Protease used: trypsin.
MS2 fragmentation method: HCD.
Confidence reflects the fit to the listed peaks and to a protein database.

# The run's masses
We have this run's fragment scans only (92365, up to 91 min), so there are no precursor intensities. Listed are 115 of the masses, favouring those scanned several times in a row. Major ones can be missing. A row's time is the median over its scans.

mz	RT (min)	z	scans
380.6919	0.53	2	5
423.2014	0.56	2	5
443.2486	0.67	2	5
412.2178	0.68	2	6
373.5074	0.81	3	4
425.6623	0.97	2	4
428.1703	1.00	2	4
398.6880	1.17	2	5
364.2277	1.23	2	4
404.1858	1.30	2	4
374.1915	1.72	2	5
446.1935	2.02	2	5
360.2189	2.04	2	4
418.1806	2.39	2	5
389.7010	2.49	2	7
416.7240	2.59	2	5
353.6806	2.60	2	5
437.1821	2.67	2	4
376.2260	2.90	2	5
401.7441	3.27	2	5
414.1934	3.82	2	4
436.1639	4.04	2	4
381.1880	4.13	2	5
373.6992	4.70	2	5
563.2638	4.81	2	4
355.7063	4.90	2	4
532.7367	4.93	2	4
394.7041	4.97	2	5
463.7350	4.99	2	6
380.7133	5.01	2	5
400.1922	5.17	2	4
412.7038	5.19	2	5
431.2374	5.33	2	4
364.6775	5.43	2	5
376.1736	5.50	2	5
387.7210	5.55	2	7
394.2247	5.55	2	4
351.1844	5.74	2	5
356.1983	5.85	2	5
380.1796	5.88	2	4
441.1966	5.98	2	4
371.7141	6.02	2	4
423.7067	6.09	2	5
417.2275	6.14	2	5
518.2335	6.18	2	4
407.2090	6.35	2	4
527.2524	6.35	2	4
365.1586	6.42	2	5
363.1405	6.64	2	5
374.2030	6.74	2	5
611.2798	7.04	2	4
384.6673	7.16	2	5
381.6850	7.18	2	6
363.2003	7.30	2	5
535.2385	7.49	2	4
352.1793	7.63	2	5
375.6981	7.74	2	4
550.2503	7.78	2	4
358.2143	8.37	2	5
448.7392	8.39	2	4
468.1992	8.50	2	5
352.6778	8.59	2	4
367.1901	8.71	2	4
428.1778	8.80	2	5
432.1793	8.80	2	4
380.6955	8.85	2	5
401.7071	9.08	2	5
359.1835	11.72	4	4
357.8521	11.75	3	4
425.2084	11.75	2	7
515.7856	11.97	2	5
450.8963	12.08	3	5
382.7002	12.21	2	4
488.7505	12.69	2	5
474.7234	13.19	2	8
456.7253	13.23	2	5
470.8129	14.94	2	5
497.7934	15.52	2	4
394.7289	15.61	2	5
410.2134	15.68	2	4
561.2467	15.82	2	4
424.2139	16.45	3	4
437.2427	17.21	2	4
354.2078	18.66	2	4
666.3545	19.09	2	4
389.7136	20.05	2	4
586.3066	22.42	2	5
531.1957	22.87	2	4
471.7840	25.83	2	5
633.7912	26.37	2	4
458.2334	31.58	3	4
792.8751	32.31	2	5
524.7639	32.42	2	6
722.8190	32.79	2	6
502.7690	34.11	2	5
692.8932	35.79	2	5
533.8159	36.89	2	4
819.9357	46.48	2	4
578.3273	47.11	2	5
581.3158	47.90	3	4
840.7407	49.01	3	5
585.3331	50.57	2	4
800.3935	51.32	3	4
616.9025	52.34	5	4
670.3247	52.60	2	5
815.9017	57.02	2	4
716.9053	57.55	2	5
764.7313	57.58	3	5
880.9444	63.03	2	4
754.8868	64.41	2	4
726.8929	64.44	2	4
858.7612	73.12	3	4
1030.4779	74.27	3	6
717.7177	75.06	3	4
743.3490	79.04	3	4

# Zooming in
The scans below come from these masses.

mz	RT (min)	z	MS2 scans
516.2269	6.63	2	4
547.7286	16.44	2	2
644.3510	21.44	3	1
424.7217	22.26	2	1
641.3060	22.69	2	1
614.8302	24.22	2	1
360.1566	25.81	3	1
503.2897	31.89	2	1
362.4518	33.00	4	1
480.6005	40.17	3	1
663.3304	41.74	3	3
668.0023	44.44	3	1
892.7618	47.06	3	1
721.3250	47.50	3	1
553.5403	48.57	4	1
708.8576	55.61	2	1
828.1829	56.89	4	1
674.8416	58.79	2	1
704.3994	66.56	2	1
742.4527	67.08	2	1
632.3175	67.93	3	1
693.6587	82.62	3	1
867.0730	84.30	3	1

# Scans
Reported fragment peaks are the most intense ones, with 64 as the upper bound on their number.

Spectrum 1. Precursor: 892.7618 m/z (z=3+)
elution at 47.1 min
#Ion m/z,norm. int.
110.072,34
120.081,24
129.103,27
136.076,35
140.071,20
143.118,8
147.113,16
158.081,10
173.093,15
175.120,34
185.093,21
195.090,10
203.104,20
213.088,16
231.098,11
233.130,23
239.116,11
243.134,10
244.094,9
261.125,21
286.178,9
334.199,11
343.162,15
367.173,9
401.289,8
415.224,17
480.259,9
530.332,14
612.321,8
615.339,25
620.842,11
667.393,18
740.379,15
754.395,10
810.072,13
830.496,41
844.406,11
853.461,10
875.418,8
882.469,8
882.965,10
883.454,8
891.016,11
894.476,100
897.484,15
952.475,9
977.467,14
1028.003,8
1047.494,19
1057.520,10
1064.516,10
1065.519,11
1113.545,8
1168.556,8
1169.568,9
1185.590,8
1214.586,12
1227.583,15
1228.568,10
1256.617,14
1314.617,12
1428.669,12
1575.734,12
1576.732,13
Ion assignments: nothing assigned
Proposed sequence: not identified

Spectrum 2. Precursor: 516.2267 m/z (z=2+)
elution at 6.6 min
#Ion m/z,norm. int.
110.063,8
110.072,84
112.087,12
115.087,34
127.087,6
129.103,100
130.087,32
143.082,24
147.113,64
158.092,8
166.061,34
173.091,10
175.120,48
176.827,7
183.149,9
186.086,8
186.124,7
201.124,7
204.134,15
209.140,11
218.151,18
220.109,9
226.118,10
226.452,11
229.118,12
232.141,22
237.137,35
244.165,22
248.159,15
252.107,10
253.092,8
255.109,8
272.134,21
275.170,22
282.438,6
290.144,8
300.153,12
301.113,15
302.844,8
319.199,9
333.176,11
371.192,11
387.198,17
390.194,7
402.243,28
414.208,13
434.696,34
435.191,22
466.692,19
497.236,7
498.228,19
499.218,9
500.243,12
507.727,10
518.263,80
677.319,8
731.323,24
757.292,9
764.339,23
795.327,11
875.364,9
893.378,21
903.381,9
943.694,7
Ion assignments: 147.11 [y1] | 204.13 [y2] | 275.17 [y3] | 390.19 [y4] | 795.33 [y7] | 466.69 [y8^2] | 237.14 [b2] | 757.29 [b6] | 129.10 [y1-18] | 130.09 [y1-17] | 186.12 [y2-18] | 731.32 [y7-64] | 434.70 [y8-64^2] | 209.14 [a2] | 110.07 [imm(H)]
Proposed sequence: VHM(ox)EEDAGK, probability 0.99

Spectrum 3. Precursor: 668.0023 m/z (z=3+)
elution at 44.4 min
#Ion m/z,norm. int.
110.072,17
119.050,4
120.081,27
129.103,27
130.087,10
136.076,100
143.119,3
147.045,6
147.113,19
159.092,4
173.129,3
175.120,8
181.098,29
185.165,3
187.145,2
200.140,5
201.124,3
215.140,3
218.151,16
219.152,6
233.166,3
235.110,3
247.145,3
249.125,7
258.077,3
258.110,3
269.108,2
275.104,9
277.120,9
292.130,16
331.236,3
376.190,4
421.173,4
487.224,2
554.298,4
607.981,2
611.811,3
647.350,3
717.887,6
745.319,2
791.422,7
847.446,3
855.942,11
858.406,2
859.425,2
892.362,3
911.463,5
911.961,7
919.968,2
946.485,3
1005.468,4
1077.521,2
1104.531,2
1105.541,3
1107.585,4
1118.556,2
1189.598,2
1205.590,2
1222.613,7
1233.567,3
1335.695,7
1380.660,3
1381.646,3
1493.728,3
Ion assignments: nothing assigned
Proposed sequence: no reliable match

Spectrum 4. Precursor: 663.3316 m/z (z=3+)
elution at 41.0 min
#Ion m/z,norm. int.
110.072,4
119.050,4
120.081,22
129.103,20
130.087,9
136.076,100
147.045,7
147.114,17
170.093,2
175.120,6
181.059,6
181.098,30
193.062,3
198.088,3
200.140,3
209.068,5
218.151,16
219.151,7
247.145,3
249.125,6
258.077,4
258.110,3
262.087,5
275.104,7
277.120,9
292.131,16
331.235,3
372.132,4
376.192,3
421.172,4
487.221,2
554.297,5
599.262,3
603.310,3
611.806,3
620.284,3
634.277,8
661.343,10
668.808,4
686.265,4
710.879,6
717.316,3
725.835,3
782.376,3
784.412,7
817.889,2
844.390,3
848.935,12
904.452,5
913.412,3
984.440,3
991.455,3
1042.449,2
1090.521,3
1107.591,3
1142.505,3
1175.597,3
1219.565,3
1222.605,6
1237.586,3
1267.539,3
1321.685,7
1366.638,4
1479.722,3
Ion assignments: 147.11 [y1] | 218.15 [y2] | 331.24 [y3] | 1107.59 [y9] | 554.30 [y9^2] | 1222.61 [y10] | 611.81 [y10^2] | 1321.69 [y11] | 661.34 [y11^2] | 710.88 [y12^2] | 784.41 [y13^2] | 848.94 [y14^2] | 292.13 [b2] | 421.17 [b3] | 129.10 [y1-18] | 130.09 [y1-17] | 200.14 [y2-18] | 904.45 [y15-17^2] | 275.10 [b2-17] | 219.15 [FV-28 internal] | 247.15 [FV internal] | 249.13 [EF-28 internal] | 258.11 [QE internal] | 277.12 [EF internal] | 376.19 [EFV internal] | 120.08 [imm(F)] | 136.08 [imm(Y)]
Proposed sequence: YQEFVVDSEREQFIAK, probability 0.99

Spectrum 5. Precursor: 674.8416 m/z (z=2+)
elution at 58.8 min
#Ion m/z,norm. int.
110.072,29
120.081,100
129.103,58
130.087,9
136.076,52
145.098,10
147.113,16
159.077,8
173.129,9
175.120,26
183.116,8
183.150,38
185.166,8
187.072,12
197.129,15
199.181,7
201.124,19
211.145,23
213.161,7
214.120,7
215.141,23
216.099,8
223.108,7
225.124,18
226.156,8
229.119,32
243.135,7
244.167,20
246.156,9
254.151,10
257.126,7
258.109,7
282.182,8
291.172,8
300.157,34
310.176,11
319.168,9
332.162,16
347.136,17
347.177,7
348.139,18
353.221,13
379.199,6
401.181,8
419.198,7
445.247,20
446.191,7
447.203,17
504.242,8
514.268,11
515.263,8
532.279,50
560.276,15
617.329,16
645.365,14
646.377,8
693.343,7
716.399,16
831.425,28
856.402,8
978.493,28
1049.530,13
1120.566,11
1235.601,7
Ion assignments: 175.12 [y1] | 246.16 [y2] | 504.24 [y4] | 617.33 [y5] | 716.40 [y6] | 831.43 [y7] | 978.49 [y8] | 1049.53 [y9] | 1120.57 [y10] | 1235.60 [y11] | 229.12 [b2] | 300.16 [b3] | 201.12 [a2] | 258.11 [DAA internal] | 120.08 [imm(F)]
Proposed sequence: LDAAFDVLEEAR, probability 0.99

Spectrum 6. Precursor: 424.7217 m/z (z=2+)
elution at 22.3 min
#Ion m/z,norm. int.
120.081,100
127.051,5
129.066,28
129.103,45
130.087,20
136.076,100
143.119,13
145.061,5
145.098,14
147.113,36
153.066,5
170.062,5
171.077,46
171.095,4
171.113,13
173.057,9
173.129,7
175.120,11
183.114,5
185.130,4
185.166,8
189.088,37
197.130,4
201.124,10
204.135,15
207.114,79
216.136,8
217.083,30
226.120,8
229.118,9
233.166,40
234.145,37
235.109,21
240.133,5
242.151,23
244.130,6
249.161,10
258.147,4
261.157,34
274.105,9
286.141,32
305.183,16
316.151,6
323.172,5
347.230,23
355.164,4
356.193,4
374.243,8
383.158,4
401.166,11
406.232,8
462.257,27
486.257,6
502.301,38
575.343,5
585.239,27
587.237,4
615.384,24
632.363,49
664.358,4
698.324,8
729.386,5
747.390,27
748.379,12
Ion assignments: 147.11 [y1] | 234.15 [y2] | 347.23 [y3] | 462.26 [y4] | 575.34 [y5] | 632.36 [y6] | 747.39 [y7] | 217.08 [b2] | 274.11 [b3] | 129.10 [y1-18] | 130.09 [y1-17] | 216.14 [y2-18] | 729.39 [y7-18] | 189.09 [a2] | 286.14 [DGI internal] | 316.15 [DLS internal] | 401.17 [DGID internal]
Proposed sequence: TDGIDLSK, probability 0.99

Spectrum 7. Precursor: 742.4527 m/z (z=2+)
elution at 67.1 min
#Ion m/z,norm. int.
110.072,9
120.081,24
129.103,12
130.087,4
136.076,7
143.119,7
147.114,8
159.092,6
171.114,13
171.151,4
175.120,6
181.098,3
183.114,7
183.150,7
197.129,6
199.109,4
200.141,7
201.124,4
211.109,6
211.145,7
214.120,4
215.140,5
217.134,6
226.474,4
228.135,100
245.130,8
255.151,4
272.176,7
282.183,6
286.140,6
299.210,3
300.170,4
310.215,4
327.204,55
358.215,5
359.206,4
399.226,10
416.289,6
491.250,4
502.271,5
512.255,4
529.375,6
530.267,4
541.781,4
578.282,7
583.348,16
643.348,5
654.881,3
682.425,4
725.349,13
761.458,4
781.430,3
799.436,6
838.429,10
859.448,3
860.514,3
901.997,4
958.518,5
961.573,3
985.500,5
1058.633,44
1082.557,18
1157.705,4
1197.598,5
Ion assignments: 147.11 [y1] | 416.29 [y4] | 529.38 [y5] | 761.46 [y7] | 961.57 [y9] | 1058.63 [y10] | 1157.71 [y11] | 228.14 [b2] | 327.20 [b3] | 129.10 [y1-18] | 130.09 [y1-17] | 211.11 [b2-17] | 200.14 [a2] | 299.21 [a3] | 181.10 [PT-18 internal] | 183.11 [TV-18 internal] | 197.13 [VP internal] | 199.11 [PT internal] | 201.12 [TV internal] | 214.12 [NV internal] | 530.27 [PTVTM internal]
Proposed sequence: LNVVPTVTMLGVIK, probability 0.99
Likely interfering peptide: IGIDPFLFSSDAAK (2+, m/z 740.89): 171.11 [b2] | 399.23 [b4] | 491.25 [y5] | 578.28 [y6] | 643.35 [b6] | 725.35 [y7] | 985.50 [y9] | 1082.56 [y10]

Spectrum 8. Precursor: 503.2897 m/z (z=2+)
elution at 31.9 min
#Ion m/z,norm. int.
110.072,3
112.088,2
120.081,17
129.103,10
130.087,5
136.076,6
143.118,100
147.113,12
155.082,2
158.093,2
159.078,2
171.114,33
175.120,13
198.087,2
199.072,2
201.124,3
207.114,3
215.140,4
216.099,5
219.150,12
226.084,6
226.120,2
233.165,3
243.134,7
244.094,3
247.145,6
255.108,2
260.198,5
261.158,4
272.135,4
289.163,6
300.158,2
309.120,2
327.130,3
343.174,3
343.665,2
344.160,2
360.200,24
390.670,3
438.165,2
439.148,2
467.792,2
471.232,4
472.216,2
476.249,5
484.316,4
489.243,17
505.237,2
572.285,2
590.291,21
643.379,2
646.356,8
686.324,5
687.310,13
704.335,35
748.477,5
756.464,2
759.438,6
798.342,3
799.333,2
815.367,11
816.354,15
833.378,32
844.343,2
Ion assignments: 147.11 [y1] | 261.16 [y2] | 476.25 [y4] | 646.36 [y6] | 759.44 [y7] | 247.15 [b2] | 129.10 [y1-18] | 130.09 [y1-17] | 219.15 [a2] | 120.08 [imm(F)]
Proposed sequence: VFLGISQNK, probability 0.90

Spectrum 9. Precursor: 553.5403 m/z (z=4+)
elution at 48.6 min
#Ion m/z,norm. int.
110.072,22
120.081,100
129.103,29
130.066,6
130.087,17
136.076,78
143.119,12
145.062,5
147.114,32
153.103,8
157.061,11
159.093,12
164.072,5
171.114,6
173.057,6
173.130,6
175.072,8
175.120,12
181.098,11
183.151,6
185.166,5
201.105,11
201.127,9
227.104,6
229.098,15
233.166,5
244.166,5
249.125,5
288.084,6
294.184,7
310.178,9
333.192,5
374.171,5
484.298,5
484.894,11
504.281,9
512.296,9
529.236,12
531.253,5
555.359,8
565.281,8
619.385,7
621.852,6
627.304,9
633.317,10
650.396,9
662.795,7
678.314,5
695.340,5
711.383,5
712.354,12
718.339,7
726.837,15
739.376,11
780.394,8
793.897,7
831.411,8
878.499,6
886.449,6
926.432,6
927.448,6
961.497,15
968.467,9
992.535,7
Ion assignments: 147.11 [y1] | 310.18 [y2] | 831.41 [y7] | 968.47 [y8] | 627.30 [y11^2] | 712.35 [y13^2] | 793.90 [y14^2] | 171.11 [b2] | 512.30 [b5] | 129.10 [y1-18] | 130.09 [y1-17] | 153.10 [b2-18] | 143.12 [a2] | 484.30 [a5] | 110.07 [imm(H)] | 136.08 [imm(Y)]
Proposed sequence: LGIPMIYGIDAVHGHNNVYK, probability 0.90

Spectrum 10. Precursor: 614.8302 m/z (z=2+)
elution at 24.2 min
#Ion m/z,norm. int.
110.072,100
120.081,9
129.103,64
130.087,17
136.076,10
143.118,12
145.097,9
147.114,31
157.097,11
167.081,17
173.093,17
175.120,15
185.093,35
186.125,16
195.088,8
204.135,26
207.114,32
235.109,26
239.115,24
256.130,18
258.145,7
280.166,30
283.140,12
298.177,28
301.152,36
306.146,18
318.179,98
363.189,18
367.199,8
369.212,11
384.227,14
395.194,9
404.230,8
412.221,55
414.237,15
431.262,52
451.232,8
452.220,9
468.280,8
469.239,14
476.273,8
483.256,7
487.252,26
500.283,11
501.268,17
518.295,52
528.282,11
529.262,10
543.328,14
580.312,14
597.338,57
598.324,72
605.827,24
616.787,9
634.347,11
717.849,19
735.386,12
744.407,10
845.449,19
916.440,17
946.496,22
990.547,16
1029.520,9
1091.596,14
Ion assignments: 147.11 [y1] | 363.19 [y3] | 476.27 [y4] | 634.35 [y6] | 990.55 [y10] | 1091.60 [y11] | 239.12 [b2] | 129.10 [y1-18] | 130.09 [y1-17] | 258.15 [y2-18] | 735.39 [b8-18] | 605.83 [prec-18^2] | 110.07 [imm(H)]
Proposed sequence: HTGSVLSALSEK, probability 0.99

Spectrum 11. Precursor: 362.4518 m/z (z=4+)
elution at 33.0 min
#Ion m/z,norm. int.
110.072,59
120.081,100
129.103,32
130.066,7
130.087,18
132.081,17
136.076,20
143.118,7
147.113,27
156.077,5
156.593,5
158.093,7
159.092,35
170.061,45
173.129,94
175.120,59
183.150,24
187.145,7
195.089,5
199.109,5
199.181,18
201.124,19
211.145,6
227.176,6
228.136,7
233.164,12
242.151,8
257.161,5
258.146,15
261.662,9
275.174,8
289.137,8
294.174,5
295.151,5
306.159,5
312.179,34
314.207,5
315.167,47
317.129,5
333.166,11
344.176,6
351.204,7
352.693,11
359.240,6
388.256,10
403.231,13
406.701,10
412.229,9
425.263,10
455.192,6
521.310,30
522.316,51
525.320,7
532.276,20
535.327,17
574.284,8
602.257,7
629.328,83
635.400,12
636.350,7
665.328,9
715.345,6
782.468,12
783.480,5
Ion assignments: 175.12 [y1] | 312.18 [y2] | 156.59 [y2^2] | 425.26 [y3] | 522.32 [y4] | 261.66 [y4^2] | 635.40 [y5] | 782.47 [y6] | 211.15 [b2] | 665.33 [b6] | 333.17 [b6^2] | 406.70 [b7^2] | 158.09 [y1-17] | 295.15 [y2-17] | 183.15 [a2] | 455.19 [TTDH internal] | 110.07 [imm(H)] | 120.08 [imm(F)]
Proposed sequence: PITTDHFLPIHR, probability 0.99

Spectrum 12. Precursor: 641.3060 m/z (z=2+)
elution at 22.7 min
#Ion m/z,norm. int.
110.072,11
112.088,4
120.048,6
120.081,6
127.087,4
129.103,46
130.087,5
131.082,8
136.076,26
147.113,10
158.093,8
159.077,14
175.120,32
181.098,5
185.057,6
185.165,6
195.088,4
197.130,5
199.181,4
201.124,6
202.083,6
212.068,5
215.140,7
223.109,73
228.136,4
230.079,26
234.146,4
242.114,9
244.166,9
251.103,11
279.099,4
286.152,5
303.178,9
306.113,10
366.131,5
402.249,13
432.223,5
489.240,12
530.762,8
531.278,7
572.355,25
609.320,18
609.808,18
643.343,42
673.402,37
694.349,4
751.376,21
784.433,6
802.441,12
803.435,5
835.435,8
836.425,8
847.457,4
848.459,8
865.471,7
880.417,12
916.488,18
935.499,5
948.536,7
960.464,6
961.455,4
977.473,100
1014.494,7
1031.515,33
Ion assignments: 175.12 [y1] | 303.18 [y2] | 402.25 [y3] | 572.36 [y5] | 673.40 [y6] | 802.44 [y7] | 916.49 [y8] | 1031.52 [y9] | 251.10 [b2] | 366.13 [b3] | 158.09 [y1-17] | 286.15 [y2-17] | 784.43 [y7-18] | 1014.49 [y9-17] | 223.11 [a2] | 112.09 [imm(R-17)] | 136.08 [imm(Y)]
Proposed sequence: SYDNETGIVQR, probability 0.99
Likely interfering peptide: SAM(ox)PEGYVQER (2+, m/z 641.79): 159.08 [b2] | 306.11 [b3] | 432.22 [y3] | 751.38 [y6] | 880.42 [y7] | 977.47 [y8]

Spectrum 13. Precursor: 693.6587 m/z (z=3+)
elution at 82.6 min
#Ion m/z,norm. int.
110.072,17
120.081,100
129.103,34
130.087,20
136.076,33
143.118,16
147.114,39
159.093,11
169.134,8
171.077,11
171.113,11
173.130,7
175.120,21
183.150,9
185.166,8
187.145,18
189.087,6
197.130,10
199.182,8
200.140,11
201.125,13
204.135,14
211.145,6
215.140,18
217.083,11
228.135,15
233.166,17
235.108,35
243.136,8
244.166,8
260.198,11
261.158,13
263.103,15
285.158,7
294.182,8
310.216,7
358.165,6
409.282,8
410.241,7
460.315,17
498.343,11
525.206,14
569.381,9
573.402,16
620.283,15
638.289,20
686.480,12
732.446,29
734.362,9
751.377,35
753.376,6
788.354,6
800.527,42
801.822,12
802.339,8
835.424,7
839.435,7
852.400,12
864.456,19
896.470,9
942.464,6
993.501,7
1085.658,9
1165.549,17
Ion assignments: nothing assigned
Proposed sequence: no peptide assigned

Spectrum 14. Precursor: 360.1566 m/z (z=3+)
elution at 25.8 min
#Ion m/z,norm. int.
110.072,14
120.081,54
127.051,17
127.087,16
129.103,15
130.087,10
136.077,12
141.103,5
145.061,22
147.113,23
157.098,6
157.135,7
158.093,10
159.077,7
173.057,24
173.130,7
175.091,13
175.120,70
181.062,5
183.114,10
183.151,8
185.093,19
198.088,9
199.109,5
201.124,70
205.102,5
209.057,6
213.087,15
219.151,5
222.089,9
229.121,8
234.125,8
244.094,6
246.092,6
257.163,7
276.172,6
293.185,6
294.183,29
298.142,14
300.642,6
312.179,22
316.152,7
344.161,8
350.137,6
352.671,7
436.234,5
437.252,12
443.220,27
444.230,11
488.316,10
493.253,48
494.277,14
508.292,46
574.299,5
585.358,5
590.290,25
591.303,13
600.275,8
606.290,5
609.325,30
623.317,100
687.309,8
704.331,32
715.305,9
Ion assignments: 175.12 [y1] | 312.18 [y2] | 443.22 [y3] | 590.29 [y4] | 704.33 [y5] | 352.67 [y5^2] | 173.06 [b2] | 244.09 [b3] | 158.09 [y1-17] | 687.31 [y5-17] | 344.16 [y5-17^2] | 145.06 [a2] | 110.07 [imm(H)] | 120.08 [imm(F)]
Proposed sequence: DGAMNFMHR, probability 0.99

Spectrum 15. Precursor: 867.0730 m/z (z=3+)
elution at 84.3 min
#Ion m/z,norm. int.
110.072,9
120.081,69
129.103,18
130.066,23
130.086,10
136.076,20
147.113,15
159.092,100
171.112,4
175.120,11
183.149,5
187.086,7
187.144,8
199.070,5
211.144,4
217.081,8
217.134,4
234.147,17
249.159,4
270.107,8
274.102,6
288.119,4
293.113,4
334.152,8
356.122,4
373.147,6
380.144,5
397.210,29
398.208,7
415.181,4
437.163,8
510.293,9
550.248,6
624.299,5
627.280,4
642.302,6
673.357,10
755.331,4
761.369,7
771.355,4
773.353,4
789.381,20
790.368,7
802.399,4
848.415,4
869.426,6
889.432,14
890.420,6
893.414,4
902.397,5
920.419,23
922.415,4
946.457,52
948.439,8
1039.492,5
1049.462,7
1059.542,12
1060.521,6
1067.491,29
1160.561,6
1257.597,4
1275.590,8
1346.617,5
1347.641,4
Ion assignments: 147.11 [y1] | 234.15 [y2] | 397.21 [y3] | 510.29 [y4] | 673.36 [y5] | 802.40 [y6] | 889.43 [y7] | 946.46 [y8] | 1059.54 [y9] | 789.38 [b8] | 920.42 [b9] | 1067.49 [b10] | 129.10 [y1-18] | 130.09 [y1-17] | 1257.60 [y11-18] | 217.13 [a2] | 1039.49 [a10] | 171.11 [IG internal] | 199.07 [DT-18 internal] | 217.08 [DT internal] | 270.11 [ETG-18 internal] | 274.10 [GSE internal] | 288.12 [ETG internal] | 293.11 [EY internal] | 380.14 [SEY internal] | 120.08 [imm(F)] | 136.08 [imm(Y)] | 159.09 [imm(W)]
Proposed sequence: FPTETGGVMFWADTIGSEYIYSK, probability 0.99

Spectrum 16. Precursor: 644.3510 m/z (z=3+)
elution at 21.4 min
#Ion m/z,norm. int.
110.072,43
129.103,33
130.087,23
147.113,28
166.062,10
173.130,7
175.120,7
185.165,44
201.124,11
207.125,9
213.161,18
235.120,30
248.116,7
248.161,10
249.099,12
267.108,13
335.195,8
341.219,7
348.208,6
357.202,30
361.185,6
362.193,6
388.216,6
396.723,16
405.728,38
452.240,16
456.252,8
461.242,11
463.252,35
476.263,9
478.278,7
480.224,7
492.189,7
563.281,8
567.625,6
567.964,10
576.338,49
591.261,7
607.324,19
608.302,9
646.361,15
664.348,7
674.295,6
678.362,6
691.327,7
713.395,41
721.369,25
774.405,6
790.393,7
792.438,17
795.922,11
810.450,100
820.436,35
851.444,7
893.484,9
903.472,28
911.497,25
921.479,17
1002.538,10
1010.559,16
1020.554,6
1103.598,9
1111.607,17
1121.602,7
Ion assignments: 147.11 [y1] | 248.16 [y2] | 335.20 [y3] | 463.25 [y5] | 576.34 [y6] | 713.40 [y7] | 357.20 [y7^2] | 810.45 [y8] | 405.73 [y8^2] | 911.50 [y9] | 456.25 [y9^2] | 1010.56 [y10] | 1111.61 [y11] | 795.92 [y15^2] | 213.16 [b2] | 341.22 [b3] | 478.28 [b4] | 607.32 [b5] | 721.37 [b6] | 361.19 [b6^2] | 820.44 [b7] | 921.48 [b8] | 461.24 [b8^2] | 1020.55 [b9] | 1121.60 [b10] | 678.36 [b12^2] | 129.10 [y1-18] | 130.09 [y1-17] | 388.22 [y4-18] | 792.44 [y8-18] | 396.72 [y8-18^2] | 893.48 [y9-18] | 851.44 [y16-17^2] | 903.47 [b8-18] | 452.24 [b8-18^2] | 1002.54 [b9-18] | 1103.60 [b10-18] | 185.17 [a2] | 173.13 [VT-28 internal] | 201.12 [VT internal] | 207.13 [PH-28 internal] | 235.12 [PH internal] | 249.10 [HE-18 internal] | 267.11 [HE internal] | 476.26 [PHLGA internal] | 480.22 [HENV internal] | 110.07 [imm(H)]
Proposed sequence: LVQHENVTVTPHLGASTK, probability 0.99

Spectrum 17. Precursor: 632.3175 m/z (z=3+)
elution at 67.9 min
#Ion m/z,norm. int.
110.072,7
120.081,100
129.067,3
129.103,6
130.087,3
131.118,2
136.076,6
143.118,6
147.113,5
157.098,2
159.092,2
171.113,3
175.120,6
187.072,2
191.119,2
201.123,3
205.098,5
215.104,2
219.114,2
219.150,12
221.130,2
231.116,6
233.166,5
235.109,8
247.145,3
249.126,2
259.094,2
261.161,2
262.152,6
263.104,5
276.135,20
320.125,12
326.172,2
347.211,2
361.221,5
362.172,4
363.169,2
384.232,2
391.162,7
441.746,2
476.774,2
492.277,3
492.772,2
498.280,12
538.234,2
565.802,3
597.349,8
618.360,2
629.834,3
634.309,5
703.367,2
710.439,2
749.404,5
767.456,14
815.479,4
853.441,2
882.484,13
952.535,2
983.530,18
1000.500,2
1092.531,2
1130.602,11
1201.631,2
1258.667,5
Ion assignments: 175.12 [y1] | 262.15 [y2] | 361.22 [y3] | 498.28 [y4] | 597.35 [y5] | 710.44 [y6] | 767.46 [y7] | 384.23 [y7^2] | 882.48 [y8] | 441.75 [y8^2] | 983.53 [y9] | 1130.60 [y10] | 565.80 [y10^2] | 1201.63 [y11] | 1258.67 [y12] | 629.83 [y12^2] | 703.37 [y13^2] | 129.07 [b2] | 276.14 [b3] | 347.21 [y6-17^2] | 143.12 [GL-28 internal] | 171.11 [GL internal] | 191.12 [AF-28 internal] | 205.10 [FG internal] | 215.10 [VD internal] | 219.11 [AF internal] | 219.15 [FV-28 internal] | 221.13 [FT-28 internal] | 231.12 [FT-18 internal] | 235.11 [DF-28 internal] | 247.15 [FV internal] | 249.13 [FT internal] | 263.10 [DF internal] | 320.13 [DFG internal] | 362.17 [FVD internal] | 391.16 [DFGA internal] | 110.07 [imm(H)] | 120.08 [imm(F)]
Proposed sequence: GAFVDFGAFTDGLVHVSR, probability 0.99

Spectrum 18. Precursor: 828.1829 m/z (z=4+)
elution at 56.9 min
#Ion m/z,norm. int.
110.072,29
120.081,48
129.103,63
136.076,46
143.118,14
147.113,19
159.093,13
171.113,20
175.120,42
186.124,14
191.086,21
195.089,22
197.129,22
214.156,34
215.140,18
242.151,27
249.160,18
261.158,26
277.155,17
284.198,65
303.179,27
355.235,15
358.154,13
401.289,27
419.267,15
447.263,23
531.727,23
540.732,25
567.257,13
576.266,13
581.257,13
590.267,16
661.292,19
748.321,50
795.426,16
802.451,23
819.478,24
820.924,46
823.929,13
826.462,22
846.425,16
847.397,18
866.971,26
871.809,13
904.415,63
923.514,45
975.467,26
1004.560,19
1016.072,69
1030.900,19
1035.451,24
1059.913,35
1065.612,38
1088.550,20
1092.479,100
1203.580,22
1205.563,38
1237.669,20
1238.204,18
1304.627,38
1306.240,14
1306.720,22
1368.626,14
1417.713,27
Ion assignments: 175.12 [y1] | 401.29 [y3] | 819.48 [y7] | 802.45 [y14^2] | 866.97 [y15^2] | 923.51 [y16^2] | 1016.07 [y18^2] | 1065.61 [y19^2] | 1306.24 [y24^2] | 1030.90 [y29^3] | 1059.91 [y30^3] | 540.73 [b11^2] | 590.27 [b12^2] | 531.73 [b11-18^2] | 581.26 [b12-18^2] | 191.09 [a2] | 110.07 [imm(H)] | 120.08 [imm(F)]
Proposed sequence: MSGGDHIHSGTVVGKLEGERDITLGFVDLLR picked at isotope +1, probability 0.50; or MSGGDHIHSGTVVGKLEGEREVTLGFVDLLR picked at isotope +1, probability 0.40

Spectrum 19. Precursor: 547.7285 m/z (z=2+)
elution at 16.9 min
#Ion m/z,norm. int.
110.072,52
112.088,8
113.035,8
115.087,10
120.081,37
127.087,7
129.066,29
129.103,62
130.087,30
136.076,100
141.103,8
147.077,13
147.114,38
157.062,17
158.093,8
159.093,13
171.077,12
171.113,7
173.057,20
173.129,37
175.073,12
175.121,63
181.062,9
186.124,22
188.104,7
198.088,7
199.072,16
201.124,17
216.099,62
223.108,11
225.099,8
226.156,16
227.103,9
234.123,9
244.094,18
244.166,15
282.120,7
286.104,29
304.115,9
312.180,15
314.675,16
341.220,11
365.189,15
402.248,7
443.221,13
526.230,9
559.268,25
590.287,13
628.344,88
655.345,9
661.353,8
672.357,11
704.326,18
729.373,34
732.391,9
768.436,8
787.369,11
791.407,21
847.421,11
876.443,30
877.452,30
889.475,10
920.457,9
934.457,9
Compared with scan 14, the neutral mass is about 15.99 Da heavier. The peaks in common include that scan's b2, b3, y1, y2, y3, y4 and y5.
Ion assignments: 175.12 [y1] | 312.18 [y2] | 443.22 [y3] | 590.29 [y4] | 704.33 [y5] | 173.06 [b2] | 244.09 [b3] | 158.09 [y1-17] | 787.37 [y6-64] | 216.10 [a3] | 110.07 [imm(H)] | 112.09 [imm(R-17)] | 120.08 [imm(F)]
Proposed sequence: DGAM(ox)NFMHR, probability 0.99

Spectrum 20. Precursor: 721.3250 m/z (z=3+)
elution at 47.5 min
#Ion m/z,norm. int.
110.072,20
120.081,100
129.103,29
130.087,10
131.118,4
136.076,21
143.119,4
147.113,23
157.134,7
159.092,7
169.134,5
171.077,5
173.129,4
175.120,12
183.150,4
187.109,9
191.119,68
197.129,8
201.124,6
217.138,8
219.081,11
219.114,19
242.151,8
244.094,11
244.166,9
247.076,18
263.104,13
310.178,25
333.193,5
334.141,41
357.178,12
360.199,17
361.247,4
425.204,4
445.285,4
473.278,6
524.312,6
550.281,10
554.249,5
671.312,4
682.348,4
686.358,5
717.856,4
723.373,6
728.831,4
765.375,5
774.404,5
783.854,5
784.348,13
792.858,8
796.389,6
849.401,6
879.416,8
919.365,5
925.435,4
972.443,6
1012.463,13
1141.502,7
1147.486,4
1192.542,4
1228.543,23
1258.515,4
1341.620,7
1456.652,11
Ion assignments: 147.11 [y1] | 310.18 [y2] | 425.20 [y3] | 554.25 [y4] | 682.35 [y5] | 796.39 [y6] | 925.44 [y7] | 1012.46 [y8] | 1141.50 [y9] | 1228.54 [y10] | 1341.62 [y11] | 671.31 [y11^2] | 1456.65 [y12] | 728.83 [y12^2] | 792.86 [y13^2] | 849.40 [y14^2] | 972.44 [y16^2] | 219.11 [b2] | 334.14 [b3] | 129.10 [y1-18] | 130.09 [y1-17] | 783.85 [y13-18^2] | 784.35 [y13-17^2] | 191.12 [a2] | 173.13 [LS-28 internal] | 201.12 [LS internal] | 219.08 [DM-28 internal] | 242.15 [IQ internal] | 244.09 [QD internal] | 247.08 [DM internal] | 263.10 [FD internal] | 357.18 [IQD internal] | 120.08 [imm(F)] | 136.08 [imm(Y)]
Proposed sequence: AFDMIQDLSESENKEDYK, probability 0.99

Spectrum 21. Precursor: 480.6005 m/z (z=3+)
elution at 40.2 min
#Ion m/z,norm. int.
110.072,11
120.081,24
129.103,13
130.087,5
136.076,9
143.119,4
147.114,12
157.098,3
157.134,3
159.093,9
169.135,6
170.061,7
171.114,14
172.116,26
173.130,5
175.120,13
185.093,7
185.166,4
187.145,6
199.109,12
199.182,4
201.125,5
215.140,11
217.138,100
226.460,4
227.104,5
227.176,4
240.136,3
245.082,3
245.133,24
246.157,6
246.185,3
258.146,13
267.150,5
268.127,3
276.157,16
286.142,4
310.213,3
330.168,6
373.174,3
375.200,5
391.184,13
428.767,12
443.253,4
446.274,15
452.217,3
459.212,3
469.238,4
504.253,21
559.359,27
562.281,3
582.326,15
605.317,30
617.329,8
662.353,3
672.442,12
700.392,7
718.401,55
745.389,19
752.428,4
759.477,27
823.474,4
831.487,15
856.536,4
Ion assignments: 175.12 [y1] | 246.16 [y2] | 375.20 [y3] | 617.33 [y5] | 745.39 [y7] | 469.24 [b4] | 582.33 [b5] | 752.43 [b7] | 823.47 [b8] | 452.22 [b4-17]
Proposed sequence: KPENLLGALEEAR, probability 0.90
Likely interfering peptide: TPSILALSR (2+, m/z 479.29): 199.11 [b2] | 286.14 [b3] | 446.27 [y4] | 559.36 [y5] | 672.44 [y6] | 759.48 [y7]

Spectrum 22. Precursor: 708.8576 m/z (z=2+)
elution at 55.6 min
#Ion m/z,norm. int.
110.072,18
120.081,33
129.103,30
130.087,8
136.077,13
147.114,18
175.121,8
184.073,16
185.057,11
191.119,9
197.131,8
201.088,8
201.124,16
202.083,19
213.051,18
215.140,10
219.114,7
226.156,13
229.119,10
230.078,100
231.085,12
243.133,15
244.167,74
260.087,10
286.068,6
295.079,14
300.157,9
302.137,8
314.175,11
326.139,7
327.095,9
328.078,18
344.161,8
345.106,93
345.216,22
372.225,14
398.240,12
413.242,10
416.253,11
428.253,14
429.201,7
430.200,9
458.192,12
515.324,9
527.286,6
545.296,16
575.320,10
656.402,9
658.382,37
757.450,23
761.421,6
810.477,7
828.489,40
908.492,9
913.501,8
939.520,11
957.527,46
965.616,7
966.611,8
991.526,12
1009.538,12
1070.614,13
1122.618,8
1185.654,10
Ion assignments: 147.11 [y1] | 372.23 [y3] | 913.50 [y8] | 260.09 [b3] | 129.10 [y1-18] | 130.09 [y1-17] | 1009.54 [y9-17] | 185.06 [b2-18]
Proposed sequence: SDGMIELALDPQK, probability 0.40
Likely interfering peptide: NDDLEAVLEATPK (2+, m/z 707.86): 230.08 [b2] | 244.17 [y2] | 345.11 [b3] | 345.22 [y3] | 416.25 [y4] | 545.30 [y5] | 757.45 [y7] | 957.53 [y9] | 1070.61 [y10]

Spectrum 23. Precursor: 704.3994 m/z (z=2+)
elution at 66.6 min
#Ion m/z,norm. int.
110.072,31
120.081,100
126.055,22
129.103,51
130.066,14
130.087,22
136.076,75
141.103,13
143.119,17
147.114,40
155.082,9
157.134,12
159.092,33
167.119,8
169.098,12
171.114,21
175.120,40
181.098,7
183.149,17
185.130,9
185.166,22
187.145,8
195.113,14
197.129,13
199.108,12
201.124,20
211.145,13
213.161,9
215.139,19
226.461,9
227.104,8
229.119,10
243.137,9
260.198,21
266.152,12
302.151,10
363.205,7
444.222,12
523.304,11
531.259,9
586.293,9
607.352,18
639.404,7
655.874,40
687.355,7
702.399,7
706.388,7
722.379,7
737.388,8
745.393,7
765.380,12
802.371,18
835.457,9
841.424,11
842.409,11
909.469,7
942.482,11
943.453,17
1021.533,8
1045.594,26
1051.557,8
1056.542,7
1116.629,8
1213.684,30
Ion assignments: 147.11 [y1] | 260.20 [y2] | 607.35 [y5] | 722.38 [y6] | 835.46 [y7] | 1045.59 [y9] | 523.30 [y9^2] | 1116.63 [y10] | 1213.68 [y11] | 655.87 [y12^2] | 195.11 [b2] | 363.21 [b4] | 129.10 [y1-18] | 130.09 [y1-17] | 167.12 [a2] | 266.15 [PPA internal] | 120.08 [imm(F)]
Proposed sequence: PPPAPLLDFAELK, probability 0.99

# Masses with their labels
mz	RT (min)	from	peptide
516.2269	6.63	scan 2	VHM(ox)EEDAGK
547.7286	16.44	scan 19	DGAM(ox)NFMHR
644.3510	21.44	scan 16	LVQHENVTVTPHLGASTK
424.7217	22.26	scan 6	TDGIDLSK
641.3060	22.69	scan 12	SYDNETGIVQR
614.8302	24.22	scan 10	HTGSVLSALSEK
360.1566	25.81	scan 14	DGAMNFMHR
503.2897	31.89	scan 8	VFLGISQNK
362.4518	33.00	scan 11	PITTDHFLPIHR
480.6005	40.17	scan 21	KPENLLGALEEAR
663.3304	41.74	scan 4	YQEFVVDSEREQFIAK
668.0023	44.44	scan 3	unknown
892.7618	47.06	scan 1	unknown
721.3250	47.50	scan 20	AFDMIQDLSESENKEDYK
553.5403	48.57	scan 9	LGIPMIYGIDAVHGHNNVYK
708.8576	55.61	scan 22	SDGMIELALDPQK (only a guess)
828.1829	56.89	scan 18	MSGGDHIHSGTVVGKLEGERDITLGFVDLLR picked at isotope +1 (uncertain)
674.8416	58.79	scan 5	LDAAFDVLEEAR
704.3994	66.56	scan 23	PPPAPLLDFAELK
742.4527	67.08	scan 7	LNVVPTVTMLGVIK
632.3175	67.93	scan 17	GAFVDFGAFTDGLVHVSR
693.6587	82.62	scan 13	unknown
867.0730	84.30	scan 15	FPTETGGVMFWADTIGSEYIYSK